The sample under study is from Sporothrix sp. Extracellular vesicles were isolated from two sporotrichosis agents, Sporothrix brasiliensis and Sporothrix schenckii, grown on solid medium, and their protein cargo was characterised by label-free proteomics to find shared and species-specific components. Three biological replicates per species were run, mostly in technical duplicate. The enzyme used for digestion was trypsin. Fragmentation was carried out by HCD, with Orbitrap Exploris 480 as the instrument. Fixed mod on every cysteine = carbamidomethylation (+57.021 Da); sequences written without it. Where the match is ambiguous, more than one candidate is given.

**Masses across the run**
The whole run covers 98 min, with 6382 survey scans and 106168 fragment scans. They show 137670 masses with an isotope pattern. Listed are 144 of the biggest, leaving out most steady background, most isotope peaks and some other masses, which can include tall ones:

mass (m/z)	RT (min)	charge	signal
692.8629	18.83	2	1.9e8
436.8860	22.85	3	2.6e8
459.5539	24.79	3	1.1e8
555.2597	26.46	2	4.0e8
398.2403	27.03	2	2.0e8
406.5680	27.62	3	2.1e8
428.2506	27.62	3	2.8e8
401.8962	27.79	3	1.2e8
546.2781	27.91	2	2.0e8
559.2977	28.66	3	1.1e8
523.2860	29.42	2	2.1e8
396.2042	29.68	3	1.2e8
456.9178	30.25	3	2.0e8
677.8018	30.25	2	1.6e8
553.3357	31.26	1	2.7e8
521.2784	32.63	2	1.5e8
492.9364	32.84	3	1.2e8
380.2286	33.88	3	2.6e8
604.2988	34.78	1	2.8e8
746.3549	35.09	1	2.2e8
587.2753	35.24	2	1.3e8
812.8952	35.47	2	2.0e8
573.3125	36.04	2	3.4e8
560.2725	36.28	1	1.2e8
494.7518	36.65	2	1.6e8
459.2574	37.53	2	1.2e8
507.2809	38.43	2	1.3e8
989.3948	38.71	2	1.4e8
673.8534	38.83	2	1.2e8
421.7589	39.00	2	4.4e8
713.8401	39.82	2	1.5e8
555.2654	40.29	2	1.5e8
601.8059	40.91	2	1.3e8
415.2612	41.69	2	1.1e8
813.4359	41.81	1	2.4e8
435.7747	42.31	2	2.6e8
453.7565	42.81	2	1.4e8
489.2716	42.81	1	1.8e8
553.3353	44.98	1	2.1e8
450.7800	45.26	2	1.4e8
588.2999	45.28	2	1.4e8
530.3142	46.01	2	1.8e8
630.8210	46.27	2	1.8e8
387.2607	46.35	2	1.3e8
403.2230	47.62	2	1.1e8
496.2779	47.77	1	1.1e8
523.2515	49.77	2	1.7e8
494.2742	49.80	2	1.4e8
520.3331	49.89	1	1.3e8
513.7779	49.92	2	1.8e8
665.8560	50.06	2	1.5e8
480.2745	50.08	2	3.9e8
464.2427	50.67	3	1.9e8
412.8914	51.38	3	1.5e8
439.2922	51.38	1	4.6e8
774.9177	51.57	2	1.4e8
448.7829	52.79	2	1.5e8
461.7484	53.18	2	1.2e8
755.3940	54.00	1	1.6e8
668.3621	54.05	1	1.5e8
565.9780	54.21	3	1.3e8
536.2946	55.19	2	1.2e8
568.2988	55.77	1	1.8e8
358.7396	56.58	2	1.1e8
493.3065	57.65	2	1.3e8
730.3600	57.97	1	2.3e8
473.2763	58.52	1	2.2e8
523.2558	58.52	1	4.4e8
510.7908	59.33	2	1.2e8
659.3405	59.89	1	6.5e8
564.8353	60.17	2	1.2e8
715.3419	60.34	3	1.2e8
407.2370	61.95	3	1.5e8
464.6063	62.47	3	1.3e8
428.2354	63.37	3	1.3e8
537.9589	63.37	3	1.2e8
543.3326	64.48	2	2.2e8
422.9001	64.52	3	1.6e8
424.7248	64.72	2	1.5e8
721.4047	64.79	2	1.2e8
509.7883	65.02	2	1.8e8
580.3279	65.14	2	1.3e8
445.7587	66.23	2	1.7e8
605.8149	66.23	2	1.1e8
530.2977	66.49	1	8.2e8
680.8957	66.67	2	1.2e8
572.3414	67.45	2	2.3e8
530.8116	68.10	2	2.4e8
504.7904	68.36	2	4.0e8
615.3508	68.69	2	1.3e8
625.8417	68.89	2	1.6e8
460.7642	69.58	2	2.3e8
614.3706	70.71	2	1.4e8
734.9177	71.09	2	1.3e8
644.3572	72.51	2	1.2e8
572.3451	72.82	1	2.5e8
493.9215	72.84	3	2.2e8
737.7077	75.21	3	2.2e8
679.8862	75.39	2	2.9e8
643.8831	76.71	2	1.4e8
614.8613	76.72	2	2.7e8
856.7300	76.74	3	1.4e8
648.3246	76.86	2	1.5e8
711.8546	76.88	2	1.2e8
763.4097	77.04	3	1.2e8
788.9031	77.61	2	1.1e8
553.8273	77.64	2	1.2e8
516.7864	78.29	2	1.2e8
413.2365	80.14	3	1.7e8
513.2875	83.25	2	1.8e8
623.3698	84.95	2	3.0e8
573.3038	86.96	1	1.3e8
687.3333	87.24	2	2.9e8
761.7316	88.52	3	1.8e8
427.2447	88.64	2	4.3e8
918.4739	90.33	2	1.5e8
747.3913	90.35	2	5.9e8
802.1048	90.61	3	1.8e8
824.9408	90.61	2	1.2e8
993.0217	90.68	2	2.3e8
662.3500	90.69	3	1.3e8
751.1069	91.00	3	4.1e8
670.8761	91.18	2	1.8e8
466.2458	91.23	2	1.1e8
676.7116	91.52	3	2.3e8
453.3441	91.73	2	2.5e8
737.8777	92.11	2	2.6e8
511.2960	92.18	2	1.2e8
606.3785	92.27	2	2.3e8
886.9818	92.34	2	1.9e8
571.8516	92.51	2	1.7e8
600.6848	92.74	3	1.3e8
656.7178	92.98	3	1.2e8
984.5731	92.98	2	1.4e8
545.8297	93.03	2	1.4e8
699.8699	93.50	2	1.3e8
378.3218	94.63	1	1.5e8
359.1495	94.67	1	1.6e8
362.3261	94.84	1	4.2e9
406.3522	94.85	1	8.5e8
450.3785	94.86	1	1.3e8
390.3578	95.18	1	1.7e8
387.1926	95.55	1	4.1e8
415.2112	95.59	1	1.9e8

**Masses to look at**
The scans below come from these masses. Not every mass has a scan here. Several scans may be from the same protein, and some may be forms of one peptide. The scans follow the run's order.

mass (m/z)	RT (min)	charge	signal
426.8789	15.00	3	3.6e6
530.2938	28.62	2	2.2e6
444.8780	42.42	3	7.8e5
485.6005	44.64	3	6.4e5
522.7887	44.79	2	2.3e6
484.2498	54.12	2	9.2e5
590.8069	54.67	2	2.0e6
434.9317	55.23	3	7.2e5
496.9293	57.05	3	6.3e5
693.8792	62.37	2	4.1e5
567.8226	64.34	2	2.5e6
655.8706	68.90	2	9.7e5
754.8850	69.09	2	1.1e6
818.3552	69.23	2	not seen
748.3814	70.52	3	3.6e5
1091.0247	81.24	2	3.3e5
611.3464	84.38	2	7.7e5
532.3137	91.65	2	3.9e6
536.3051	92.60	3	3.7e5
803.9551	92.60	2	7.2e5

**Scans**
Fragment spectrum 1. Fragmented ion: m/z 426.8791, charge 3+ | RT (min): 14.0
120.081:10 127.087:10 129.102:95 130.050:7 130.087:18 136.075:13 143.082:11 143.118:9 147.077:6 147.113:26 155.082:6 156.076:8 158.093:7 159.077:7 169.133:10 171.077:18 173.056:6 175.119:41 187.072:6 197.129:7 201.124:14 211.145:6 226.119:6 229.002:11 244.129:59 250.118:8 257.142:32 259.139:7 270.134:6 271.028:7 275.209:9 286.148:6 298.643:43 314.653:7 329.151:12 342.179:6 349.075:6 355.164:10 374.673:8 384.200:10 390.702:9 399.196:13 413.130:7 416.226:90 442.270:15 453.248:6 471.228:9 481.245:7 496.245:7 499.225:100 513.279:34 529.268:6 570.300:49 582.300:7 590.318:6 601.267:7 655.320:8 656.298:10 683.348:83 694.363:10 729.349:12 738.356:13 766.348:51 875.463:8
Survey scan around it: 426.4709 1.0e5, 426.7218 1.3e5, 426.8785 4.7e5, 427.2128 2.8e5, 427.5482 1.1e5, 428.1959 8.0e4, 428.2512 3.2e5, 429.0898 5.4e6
Assignment: none found

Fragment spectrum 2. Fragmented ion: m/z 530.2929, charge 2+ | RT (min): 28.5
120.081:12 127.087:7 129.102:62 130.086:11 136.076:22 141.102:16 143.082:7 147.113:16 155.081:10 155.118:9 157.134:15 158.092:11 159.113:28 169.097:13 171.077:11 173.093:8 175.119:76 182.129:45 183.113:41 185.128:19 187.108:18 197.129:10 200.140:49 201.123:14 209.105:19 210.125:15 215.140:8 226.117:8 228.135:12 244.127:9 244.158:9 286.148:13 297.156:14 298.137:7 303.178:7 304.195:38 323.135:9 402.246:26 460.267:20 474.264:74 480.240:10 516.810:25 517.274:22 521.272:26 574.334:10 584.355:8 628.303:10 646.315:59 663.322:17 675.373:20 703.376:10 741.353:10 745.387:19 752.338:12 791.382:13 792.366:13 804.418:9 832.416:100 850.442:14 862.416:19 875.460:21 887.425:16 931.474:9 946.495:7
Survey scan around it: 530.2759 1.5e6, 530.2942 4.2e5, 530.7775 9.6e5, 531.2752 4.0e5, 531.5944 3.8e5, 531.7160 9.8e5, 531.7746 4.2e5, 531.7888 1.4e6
Assignment: LAAETSIAQR [firm]
Source protein: Phosphate metabolism transcription protein (VTC2, A0ABP0AW94, Sporothrix eucalyptigena)
Peak assignments:
175.12,y1 +R
303.18,y2 +Q
574.33,y5 +SIA
675.37,y6 +T
804.42,y7 +E
875.46,y8 +A
946.50,y9 +A
185.13,b2 +LA
158.09,y1-17
286.15,y2-17
157.13,a2

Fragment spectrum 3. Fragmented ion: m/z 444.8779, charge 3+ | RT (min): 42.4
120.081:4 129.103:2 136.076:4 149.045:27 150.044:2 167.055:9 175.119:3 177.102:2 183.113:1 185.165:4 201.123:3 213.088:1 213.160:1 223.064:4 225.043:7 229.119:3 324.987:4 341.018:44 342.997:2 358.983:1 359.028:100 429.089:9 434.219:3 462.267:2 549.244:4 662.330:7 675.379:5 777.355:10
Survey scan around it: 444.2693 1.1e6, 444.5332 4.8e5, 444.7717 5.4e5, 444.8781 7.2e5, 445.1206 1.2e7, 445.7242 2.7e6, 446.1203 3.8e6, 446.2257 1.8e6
Assignment: unidentified

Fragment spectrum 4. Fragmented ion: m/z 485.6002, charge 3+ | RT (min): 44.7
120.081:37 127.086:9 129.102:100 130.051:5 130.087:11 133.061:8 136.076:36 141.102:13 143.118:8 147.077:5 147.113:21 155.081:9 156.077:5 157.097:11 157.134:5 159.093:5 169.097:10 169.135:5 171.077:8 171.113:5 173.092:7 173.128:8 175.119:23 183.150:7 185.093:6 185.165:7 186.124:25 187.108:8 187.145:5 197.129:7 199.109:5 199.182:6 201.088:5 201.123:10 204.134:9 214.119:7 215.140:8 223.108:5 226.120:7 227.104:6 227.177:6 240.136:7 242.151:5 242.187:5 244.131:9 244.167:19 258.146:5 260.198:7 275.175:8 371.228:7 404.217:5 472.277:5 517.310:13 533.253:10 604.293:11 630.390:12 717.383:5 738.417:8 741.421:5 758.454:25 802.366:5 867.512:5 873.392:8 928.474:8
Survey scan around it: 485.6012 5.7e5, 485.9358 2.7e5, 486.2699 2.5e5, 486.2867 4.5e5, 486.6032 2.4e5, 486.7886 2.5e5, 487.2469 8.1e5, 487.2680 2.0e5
Assignment: GVLKEPNLAEEAGK [firm]
Source protein: Ca(2+)-dependent cysteine protease (MCA1_2, A0ABP0D4A8, Sporothrix eucalyptigena)
Peak assignments:
147.11,y1 +K
204.13,y2 +G
275.18,y3 +A
404.22,y4 +E
533.25,y5 +E
604.29,y6 +A
717.38,y7 +L
928.47,y9 +PN
157.10,b2 +GV
738.42,b7
130.09,y1-17
186.12,y2-18
187.11,y2-17
258.15,y3-17
129.10,a2
242.19,a3
371.23,LKE internal

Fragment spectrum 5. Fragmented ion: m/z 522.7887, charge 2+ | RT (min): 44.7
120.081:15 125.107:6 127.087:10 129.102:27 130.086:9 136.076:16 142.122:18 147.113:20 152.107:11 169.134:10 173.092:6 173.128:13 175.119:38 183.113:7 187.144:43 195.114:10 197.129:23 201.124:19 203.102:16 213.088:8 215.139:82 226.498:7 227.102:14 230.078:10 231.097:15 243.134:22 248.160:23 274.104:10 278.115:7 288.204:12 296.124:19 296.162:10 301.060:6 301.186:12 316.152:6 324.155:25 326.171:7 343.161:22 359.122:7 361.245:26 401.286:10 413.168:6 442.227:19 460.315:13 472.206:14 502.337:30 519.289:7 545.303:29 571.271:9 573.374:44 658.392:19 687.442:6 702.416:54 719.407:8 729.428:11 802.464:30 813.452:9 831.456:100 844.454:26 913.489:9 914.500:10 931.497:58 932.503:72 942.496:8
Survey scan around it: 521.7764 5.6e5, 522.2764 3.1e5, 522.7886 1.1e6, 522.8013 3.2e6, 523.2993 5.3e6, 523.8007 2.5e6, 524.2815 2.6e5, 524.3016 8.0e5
Assignment: ISDAIAEVAR [firm]
Source protein: Importin subunit beta-3 (PSE1, A0ABP0BQV8, Sporothrix eucalyptigena)
Peak assignments:
175.12,y1 +R
545.30,y5
658.39,y6 +I
729.43,y7 +A
844.45,y8 +D
931.50,y9 +S
201.12,b2 +IS
316.15,b3 +D
913.49,y9-18
183.11,b2-18
173.13,a2

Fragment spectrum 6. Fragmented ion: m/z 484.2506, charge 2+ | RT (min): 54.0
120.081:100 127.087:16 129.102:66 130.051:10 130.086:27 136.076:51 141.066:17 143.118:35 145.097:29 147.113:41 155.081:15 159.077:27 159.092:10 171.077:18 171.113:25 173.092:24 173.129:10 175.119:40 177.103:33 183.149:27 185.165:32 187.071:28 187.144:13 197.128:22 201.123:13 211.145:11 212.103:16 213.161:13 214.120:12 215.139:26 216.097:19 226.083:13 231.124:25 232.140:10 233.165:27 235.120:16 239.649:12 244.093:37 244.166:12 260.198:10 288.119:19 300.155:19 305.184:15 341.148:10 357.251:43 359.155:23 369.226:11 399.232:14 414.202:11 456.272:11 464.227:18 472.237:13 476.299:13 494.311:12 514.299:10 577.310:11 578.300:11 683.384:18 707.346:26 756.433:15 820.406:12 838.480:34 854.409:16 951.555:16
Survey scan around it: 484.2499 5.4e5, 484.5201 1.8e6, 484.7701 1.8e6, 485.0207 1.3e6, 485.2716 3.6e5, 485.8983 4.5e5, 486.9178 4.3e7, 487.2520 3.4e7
Assignment: LFECLTGK [firm]
Source protein: DNA-directed RNA polymerase subunit beta (rpc2, A0ABP0BN48, Sporothrix eucalyptigena)
Peak assignments:
147.11,y1 +K
305.18,y3 +TG
578.30,y5 +CL
707.35,y6 +E
854.41,y7 +F
129.10,y1-18
130.09,y1-17
201.12,y4-17^2
233.17,a2
120.08,imm F

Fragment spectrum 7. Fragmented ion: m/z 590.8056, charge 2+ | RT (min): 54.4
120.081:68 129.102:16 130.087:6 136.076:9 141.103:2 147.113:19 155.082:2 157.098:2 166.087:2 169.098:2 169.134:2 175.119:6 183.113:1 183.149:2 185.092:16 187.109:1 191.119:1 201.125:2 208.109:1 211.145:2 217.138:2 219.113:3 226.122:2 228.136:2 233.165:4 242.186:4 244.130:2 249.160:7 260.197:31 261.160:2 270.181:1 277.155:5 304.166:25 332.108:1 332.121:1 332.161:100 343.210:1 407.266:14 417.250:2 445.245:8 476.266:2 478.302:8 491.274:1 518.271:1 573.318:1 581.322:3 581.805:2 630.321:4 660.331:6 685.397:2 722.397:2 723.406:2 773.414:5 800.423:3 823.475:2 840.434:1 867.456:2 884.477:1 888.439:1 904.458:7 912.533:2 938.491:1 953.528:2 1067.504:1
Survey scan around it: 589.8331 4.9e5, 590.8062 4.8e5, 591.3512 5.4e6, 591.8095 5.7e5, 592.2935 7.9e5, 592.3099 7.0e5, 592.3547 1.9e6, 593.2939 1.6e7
Assignment: LYMLSTEPAR [good]
Source protein: Chromatin structure-remodeling complex subunit RSC7 (NPL6, A0ABP0D1H0, Sporothrix eucalyptigena)
Peak assignments:
175.12,y1 +R
343.21,y3 +PA
660.33,y6 +STE
773.41,y7 +L
904.46,y8 +M
277.16,b2 +LY
249.16,a2
581.81,precursor-18^2
136.08,imm Y

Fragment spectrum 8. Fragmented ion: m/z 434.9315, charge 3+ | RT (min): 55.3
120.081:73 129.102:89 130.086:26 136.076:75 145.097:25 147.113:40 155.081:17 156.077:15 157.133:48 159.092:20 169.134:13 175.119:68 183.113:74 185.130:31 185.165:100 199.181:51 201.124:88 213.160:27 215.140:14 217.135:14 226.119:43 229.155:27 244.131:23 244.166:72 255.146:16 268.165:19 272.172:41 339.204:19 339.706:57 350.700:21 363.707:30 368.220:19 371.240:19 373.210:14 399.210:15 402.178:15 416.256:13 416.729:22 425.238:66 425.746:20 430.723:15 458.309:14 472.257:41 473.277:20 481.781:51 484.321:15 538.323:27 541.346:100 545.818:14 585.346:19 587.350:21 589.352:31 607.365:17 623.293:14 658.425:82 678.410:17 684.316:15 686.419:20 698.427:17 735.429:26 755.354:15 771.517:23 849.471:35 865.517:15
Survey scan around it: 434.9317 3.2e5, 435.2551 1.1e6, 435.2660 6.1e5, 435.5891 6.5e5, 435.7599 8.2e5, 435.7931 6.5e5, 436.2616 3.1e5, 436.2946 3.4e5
Assignment: LVPQLLNSYKK [good]
Source protein: Importin subunit beta-3 (PSE1, A0ABP0BQV8, Sporothrix eucalyptigena)
Peak assignments:
147.11,y1 +K
545.82,y9^2
213.16,b2 +LV
865.52,b8
129.10,y1-18
130.09,y1-17
185.17,a2
136.08,imm Y
Another precursor seems to contribute: EVLLNGHGLVPR, charge 3, m/z 435.25; its peaks: y1 175.12, y2 272.17, y3 371.24, y4 484.32, y5 541.35, y7 735.43, y8 849.47

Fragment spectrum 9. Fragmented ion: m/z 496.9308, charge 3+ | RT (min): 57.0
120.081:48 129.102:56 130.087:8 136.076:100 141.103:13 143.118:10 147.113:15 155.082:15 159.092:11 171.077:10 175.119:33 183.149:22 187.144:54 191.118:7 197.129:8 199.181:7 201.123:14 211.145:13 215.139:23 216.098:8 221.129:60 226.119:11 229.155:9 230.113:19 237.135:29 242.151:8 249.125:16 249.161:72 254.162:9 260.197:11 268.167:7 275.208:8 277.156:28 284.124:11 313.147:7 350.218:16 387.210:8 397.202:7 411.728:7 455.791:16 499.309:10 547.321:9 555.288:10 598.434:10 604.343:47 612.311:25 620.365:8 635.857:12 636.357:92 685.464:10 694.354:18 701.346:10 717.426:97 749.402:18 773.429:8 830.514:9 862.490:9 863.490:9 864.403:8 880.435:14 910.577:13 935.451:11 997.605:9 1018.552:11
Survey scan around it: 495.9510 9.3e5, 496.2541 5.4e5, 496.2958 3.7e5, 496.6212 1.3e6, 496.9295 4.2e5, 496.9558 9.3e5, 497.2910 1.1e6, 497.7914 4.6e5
Assignment: QAIGAIAYNQFHR [tentative]
Source protein: DNA-directed RNA polymerase subunit beta (rpc2, A0ABP0BN48, Sporothrix eucalyptigena), if the peptide is right
Peak assignments:
175.12,y1 +R
701.35,y5
864.40,y6 +Y
935.45,y7 +A
120.08,imm F
136.08,imm Y

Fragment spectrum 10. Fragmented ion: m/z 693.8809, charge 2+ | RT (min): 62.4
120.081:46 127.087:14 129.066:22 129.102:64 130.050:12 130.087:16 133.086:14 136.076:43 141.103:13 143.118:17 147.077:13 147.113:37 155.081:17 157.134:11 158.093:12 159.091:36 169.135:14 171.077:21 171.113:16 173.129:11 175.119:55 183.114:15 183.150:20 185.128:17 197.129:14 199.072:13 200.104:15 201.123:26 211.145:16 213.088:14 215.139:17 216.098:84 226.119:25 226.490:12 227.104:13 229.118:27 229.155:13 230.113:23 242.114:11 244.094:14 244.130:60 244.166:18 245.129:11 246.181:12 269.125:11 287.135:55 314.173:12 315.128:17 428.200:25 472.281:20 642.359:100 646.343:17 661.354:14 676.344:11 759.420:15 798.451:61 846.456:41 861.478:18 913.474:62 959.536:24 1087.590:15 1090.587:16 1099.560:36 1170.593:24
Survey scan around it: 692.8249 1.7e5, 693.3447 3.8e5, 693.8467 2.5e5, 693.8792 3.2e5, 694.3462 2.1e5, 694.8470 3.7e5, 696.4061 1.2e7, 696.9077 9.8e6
Assignment: LDAGALSLSSPEVK [firm]
Source protein: Exosome catalytic subunit dis3 (DIS3, A0ABP0E073, Sporothrix epigloea)
Peak assignments:
147.11,y1 +K
246.18,y2 +V
472.28,y4 +PE
646.34,y6 +SS
759.42,y7 +L
846.46,y8 +S
959.54,y9 +L
1087.59,y11 +GA
229.12,b2 +LD
129.10,y1-18
130.09,y1-17
229.16,y2-17
201.12,a2

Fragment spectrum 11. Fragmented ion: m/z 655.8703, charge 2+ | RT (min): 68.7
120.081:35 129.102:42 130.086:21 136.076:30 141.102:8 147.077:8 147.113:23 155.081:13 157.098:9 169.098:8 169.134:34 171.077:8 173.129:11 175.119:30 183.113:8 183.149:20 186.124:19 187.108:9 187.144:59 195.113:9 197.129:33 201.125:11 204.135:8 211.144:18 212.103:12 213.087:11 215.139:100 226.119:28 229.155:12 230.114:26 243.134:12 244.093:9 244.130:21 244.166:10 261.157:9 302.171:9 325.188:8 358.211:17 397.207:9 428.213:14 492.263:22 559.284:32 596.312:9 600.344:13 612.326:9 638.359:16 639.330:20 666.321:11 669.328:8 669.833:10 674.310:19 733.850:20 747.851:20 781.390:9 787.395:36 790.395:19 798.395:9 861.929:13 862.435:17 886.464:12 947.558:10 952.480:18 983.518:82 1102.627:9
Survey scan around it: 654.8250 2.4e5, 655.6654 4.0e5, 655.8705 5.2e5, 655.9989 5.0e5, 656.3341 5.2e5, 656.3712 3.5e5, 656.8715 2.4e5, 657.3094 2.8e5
Assignment: TIIPVLDSPEAR [firm]
Source protein: Importin subunit beta-3 (PSE1, A0ABP0BQV8, Sporothrix eucalyptigena)
Peak assignments:
175.12,y1 +R
559.28,y5
674.31,y6 +D
787.40,y7 +L
886.46,y8 +V
983.52,y9 +P
492.26,y9^2
215.14,b2 +TI
197.13,b2-18
187.14,a2

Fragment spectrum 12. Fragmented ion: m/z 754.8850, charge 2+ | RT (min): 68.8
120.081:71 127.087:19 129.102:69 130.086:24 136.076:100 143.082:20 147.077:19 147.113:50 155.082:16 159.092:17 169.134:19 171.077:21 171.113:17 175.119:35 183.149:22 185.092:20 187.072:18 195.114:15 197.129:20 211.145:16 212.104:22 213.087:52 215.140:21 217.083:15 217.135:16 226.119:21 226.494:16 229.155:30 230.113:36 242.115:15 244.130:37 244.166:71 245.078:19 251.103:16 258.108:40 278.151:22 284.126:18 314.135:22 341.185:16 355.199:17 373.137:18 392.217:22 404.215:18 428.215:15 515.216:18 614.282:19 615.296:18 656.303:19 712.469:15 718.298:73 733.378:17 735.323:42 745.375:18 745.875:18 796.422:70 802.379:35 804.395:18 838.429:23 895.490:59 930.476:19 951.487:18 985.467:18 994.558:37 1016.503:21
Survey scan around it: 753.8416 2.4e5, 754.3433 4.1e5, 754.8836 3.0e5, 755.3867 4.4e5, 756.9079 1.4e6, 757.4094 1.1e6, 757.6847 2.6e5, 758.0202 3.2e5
Assignment: AADEQVVGSFLGTSK [firm]
Source protein: Phosphate metabolism transcription protein (VTC2, A0ABP0AW94, Sporothrix eucalyptigena)
Peak assignments:
147.11,y1 +K
392.22,y4 +GTS
796.42,y8
895.49,y9 +V
994.56,y10 +V
143.08,b2 +AA
258.11,b3 +D
515.22,b5 +EQ
614.28,b6 +V
129.10,y1-18
130.09,y1-17
230.11,a3
745.88,precursor-18^2
226.12,VGS-18 internal
244.13,VGS internal
373.14,DEQ internal
120.08,imm F

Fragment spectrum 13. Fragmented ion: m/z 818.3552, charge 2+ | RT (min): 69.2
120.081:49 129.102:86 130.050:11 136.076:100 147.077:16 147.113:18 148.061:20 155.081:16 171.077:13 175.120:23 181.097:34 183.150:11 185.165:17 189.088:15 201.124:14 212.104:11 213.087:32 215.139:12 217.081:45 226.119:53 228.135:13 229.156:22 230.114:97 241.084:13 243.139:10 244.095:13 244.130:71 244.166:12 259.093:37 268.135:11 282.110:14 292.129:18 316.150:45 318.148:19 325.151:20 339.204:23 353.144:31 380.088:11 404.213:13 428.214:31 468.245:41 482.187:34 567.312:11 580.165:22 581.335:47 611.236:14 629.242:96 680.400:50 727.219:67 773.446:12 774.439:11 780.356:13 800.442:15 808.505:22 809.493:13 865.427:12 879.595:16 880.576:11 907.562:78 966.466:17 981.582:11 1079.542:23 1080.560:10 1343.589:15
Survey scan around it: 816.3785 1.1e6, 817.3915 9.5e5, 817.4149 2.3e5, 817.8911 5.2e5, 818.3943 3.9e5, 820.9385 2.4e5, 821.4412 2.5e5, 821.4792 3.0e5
Assignment: YQDDFSVNFDDAAK as its M+1 isotope [fair]
Source protein: DNA-directed RNA polymerase subunit beta (rpc2, A0ABP0BN48, Sporothrix eucalyptigena), if the peptide is right
Peak assignments:
147.11,y1 +K
404.21,y4 +DAA
780.36,y7 +NFD
966.47,y9 +SV
1343.59,y12 +DDF
292.13,b2 +YQ
129.10,y1-18
201.12,y2-17
120.08,imm F
136.08,imm Y

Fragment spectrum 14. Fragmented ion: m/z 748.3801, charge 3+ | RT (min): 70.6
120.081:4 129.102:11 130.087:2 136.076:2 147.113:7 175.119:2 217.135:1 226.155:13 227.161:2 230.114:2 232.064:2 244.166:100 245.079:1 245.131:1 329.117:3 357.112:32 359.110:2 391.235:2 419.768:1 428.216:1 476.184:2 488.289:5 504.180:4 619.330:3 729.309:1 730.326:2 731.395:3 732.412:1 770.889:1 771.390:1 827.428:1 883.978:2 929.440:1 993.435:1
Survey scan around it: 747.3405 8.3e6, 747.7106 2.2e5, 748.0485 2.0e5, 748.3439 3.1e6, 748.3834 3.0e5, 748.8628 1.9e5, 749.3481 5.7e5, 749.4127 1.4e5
Assignment: EDMVILTDDQQDPVLRPTR as its M+2 isotope [good]
Source protein: Ca(2+)-dependent cysteine protease (MCA1_2, A0ABP0D4A8, Sporothrix eucalyptigena)
Peak assignments:
175.12,y1 +R
419.77,y7^2
770.89,y13^2
827.43,y14^2 +L
883.98,y15^2 +I
245.08,b2 +ED
771.39,y13^2+i

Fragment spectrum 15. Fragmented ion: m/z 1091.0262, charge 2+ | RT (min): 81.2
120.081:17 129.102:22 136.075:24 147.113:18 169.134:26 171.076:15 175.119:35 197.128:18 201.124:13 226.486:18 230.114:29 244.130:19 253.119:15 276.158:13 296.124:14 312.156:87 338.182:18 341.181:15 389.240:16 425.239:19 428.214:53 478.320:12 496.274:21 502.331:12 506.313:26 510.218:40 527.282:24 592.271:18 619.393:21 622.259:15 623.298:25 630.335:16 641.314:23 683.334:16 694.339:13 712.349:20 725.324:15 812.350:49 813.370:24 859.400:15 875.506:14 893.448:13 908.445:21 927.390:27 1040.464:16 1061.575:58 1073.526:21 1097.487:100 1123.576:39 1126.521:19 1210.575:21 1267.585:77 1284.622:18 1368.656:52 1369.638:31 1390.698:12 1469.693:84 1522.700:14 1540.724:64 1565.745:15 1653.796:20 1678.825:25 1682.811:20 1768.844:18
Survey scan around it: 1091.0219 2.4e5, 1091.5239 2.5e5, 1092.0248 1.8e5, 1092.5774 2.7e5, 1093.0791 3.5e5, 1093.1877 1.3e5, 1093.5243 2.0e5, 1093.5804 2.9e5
Assignment: ESPVDLATTGIGLDSGSNEYR [firm]
Source protein: DNA-directed RNA polymerase subunit beta (rpc2, A0ABP0BN48, Sporothrix eucalyptigena)
Peak assignments:
175.12,y1 +R
338.18,y2 +Y
725.32,y6
812.35,y7 +S
927.39,y8 +D
1040.46,y9 +L
1097.49,y10 +G
1210.58,y11 +I
1267.59,y12 +G
1368.66,y13 +T
1469.69,y14 +T
1540.72,y15 +A
1653.80,y16 +L
1768.84,y17 +D
641.31,b6
712.35,b7 +A
1522.70,y15-18
296.12,b3-18
510.22,b5-18
623.30,b6-18
694.34,b7-18
1123.58,b12-18
169.13,PV-28 internal
197.13,PV internal
312.16,PVD internal
425.24,PVDL internal
496.27,PVDLA internal
136.08,imm Y

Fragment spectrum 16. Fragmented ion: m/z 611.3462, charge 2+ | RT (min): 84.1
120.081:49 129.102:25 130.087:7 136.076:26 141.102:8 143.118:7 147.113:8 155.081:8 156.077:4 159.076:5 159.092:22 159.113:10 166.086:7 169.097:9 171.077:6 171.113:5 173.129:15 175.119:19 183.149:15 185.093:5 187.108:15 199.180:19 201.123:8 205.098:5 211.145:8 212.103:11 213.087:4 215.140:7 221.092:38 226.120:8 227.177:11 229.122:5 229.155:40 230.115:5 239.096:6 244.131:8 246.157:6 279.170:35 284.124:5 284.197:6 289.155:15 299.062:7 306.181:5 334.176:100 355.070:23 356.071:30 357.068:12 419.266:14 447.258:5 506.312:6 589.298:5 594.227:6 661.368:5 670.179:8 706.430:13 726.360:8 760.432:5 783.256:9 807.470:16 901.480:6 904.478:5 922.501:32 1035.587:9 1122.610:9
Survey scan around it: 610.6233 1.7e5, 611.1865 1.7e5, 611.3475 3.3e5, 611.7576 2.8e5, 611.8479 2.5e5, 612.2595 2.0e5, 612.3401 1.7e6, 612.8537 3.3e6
Assignment: VSIDTSLAFIR [firm]
Source protein: Phosphate metabolism transcription protein (VTC2, A0ABP0AW94, Sporothrix eucalyptigena)
Peak assignments:
175.12,y1 +R
506.31,y4 +AFI
706.43,y6 +SL
807.47,y7 +T
922.50,y8 +D
1035.59,y9 +I
1122.61,y10 +S
187.11,b2 +VS
904.48,y8-18
169.10,b2-18
159.11,a2
120.08,imm F

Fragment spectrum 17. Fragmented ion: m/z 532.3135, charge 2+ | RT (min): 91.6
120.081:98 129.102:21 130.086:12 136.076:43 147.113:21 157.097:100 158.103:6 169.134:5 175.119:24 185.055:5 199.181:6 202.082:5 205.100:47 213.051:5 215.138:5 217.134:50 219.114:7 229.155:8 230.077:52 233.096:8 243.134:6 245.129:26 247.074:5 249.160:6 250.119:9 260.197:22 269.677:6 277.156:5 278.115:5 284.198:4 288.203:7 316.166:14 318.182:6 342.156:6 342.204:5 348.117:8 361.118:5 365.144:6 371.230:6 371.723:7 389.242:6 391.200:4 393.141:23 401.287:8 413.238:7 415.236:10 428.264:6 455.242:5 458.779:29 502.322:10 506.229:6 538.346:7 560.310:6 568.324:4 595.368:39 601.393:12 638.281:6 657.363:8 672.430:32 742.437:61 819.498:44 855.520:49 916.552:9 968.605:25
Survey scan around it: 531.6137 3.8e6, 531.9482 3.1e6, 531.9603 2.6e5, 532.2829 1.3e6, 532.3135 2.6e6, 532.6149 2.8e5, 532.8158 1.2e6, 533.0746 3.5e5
Assignment: FPFAVLEIK [firm]
Source protein: Phosphate metabolism transcription protein (VTC2, A0ABP0AW94, Sporothrix eucalyptigena)
Peak assignments:
147.11,y1 +K
260.20,y2 +I
389.24,y3 +E
502.32,y4 +L
601.39,y5 +V
672.43,y6 +A
819.50,y7 +F
916.55,y8 +P
458.78,y8^2
245.13,b2 +FP
129.10,y1-18
130.09,y1-17
371.23,y3-18
217.13,a2
284.20,AVL internal
316.17,PFA internal
318.18,FAV internal
342.20,VLE internal
413.24,AVLE internal
415.24,PFAV internal
657.36,PFAVLE internal
120.08,imm F

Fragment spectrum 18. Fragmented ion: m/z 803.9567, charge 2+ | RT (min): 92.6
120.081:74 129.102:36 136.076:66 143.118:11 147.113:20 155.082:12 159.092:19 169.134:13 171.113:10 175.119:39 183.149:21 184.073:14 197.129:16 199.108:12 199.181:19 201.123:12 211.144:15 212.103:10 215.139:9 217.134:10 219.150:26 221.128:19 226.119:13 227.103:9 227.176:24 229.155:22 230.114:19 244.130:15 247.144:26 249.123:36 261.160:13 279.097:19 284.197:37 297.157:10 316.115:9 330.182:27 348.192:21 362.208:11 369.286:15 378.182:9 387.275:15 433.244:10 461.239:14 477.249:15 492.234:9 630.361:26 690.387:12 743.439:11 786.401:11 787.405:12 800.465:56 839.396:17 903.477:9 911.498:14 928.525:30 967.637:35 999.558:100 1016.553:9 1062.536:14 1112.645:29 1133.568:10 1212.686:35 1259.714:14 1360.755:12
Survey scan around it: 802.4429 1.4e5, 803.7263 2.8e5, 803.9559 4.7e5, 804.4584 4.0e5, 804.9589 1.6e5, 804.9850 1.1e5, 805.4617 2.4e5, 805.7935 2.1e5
Assignment: VFTFIAQGLGADVLR [firm]
Source protein: Importin subunit beta-3 (PSE1, A0ABP0BQV8, Sporothrix eucalyptigena)
Peak assignments:
175.12,y1 +R
387.28,y3 +VL
630.36,y6 +GAD
743.44,y7 +L
800.47,y8 +G
928.53,y9 +Q
999.56,y10 +A
1112.65,y11 +I
1259.71,y12 +F
1360.76,y13 +T
247.14,b2 +VF
348.19,b3 +T
911.50,y9-17
330.18,b3-18
477.25,b4-18
1016.55,b10-18
219.15,a2
143.12,GL-28 internal
171.11,GL internal
221.13,FT-28 internal
249.12,FT internal
261.16,FI internal
362.21,TFI internal
433.24,TFIA internal
120.08,imm F

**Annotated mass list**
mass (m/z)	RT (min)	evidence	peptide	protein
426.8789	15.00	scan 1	unknown	-
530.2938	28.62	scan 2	LAAETSIAQR	VTC2
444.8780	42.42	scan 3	unknown	-
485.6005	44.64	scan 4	GVLKEPNLAEEAGK	Ca(2+)-dependent cysteine protease (A0ABP0D4A8)
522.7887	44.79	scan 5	ISDAIAEVAR	PSE1
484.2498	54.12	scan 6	LFECLTGK	rpc2
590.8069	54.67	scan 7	LYMLSTEPAR	NPL6
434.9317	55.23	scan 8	LVPQLLNSYKK	PSE1
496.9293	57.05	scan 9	QAIGAIAYNQFHR (uncertain)	rpc2, if the peptide is right
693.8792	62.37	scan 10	LDAGALSLSSPEVK	DIS3
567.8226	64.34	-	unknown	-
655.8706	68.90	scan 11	TIIPVLDSPEAR	PSE1
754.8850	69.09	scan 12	AADEQVVGSFLGTSK	VTC2
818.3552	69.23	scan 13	YQDDFSVNFDDAAK as its M+1 isotope (uncertain)	rpc2, if the peptide is right
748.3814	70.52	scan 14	EDMVILTDDQQDPVLRPTR as its M+2 isotope	Ca(2+)-dependent cysteine protease (A0ABP0D4A8)
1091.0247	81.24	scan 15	ESPVDLATTGIGLDSGSNEYR	rpc2
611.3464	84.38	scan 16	VSIDTSLAFIR	VTC2
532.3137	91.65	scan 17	FPFAVLEIK	VTC2
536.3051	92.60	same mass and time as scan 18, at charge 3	VFTFIAQGLGADVLR	PSE1
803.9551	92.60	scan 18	VFTFIAQGLGADVLR	PSE1

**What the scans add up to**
- Scans 2, 12, 16 and 17: 4 peptides of Phosphate metabolism transcription protein (VTC2, A0ABP0AW94, Sporothrix eucalyptigena). These scans cover residues 421-431, 472-480, 557-571 and 595-604 of its 829 residues.
- Scans 4 and 14: 2 peptides of Ca(2+)-dependent cysteine protease (MCA1_2, A0ABP0D4A8, Sporothrix eucalyptigena). These scans cover residues 156-174 and 273-286 of its 410 residues.
- Scans 5, 8, 11 and 18: 4 peptides of Importin subunit beta-3 (PSE1, A0ABP0BQV8, Sporothrix eucalyptigena). These scans cover residues 120-129, 456-467, 727-737 and 1040-1054 of its 1096 residues.
- Scans 6 and 15: 2 peptides of DNA-directed RNA polymerase subunit beta (rpc2, A0ABP0BN48, Sporothrix eucalyptigena). These scans cover residues 863-883 and 974-981 of its 1172 residues. Scans 9 and 13 may belong here too.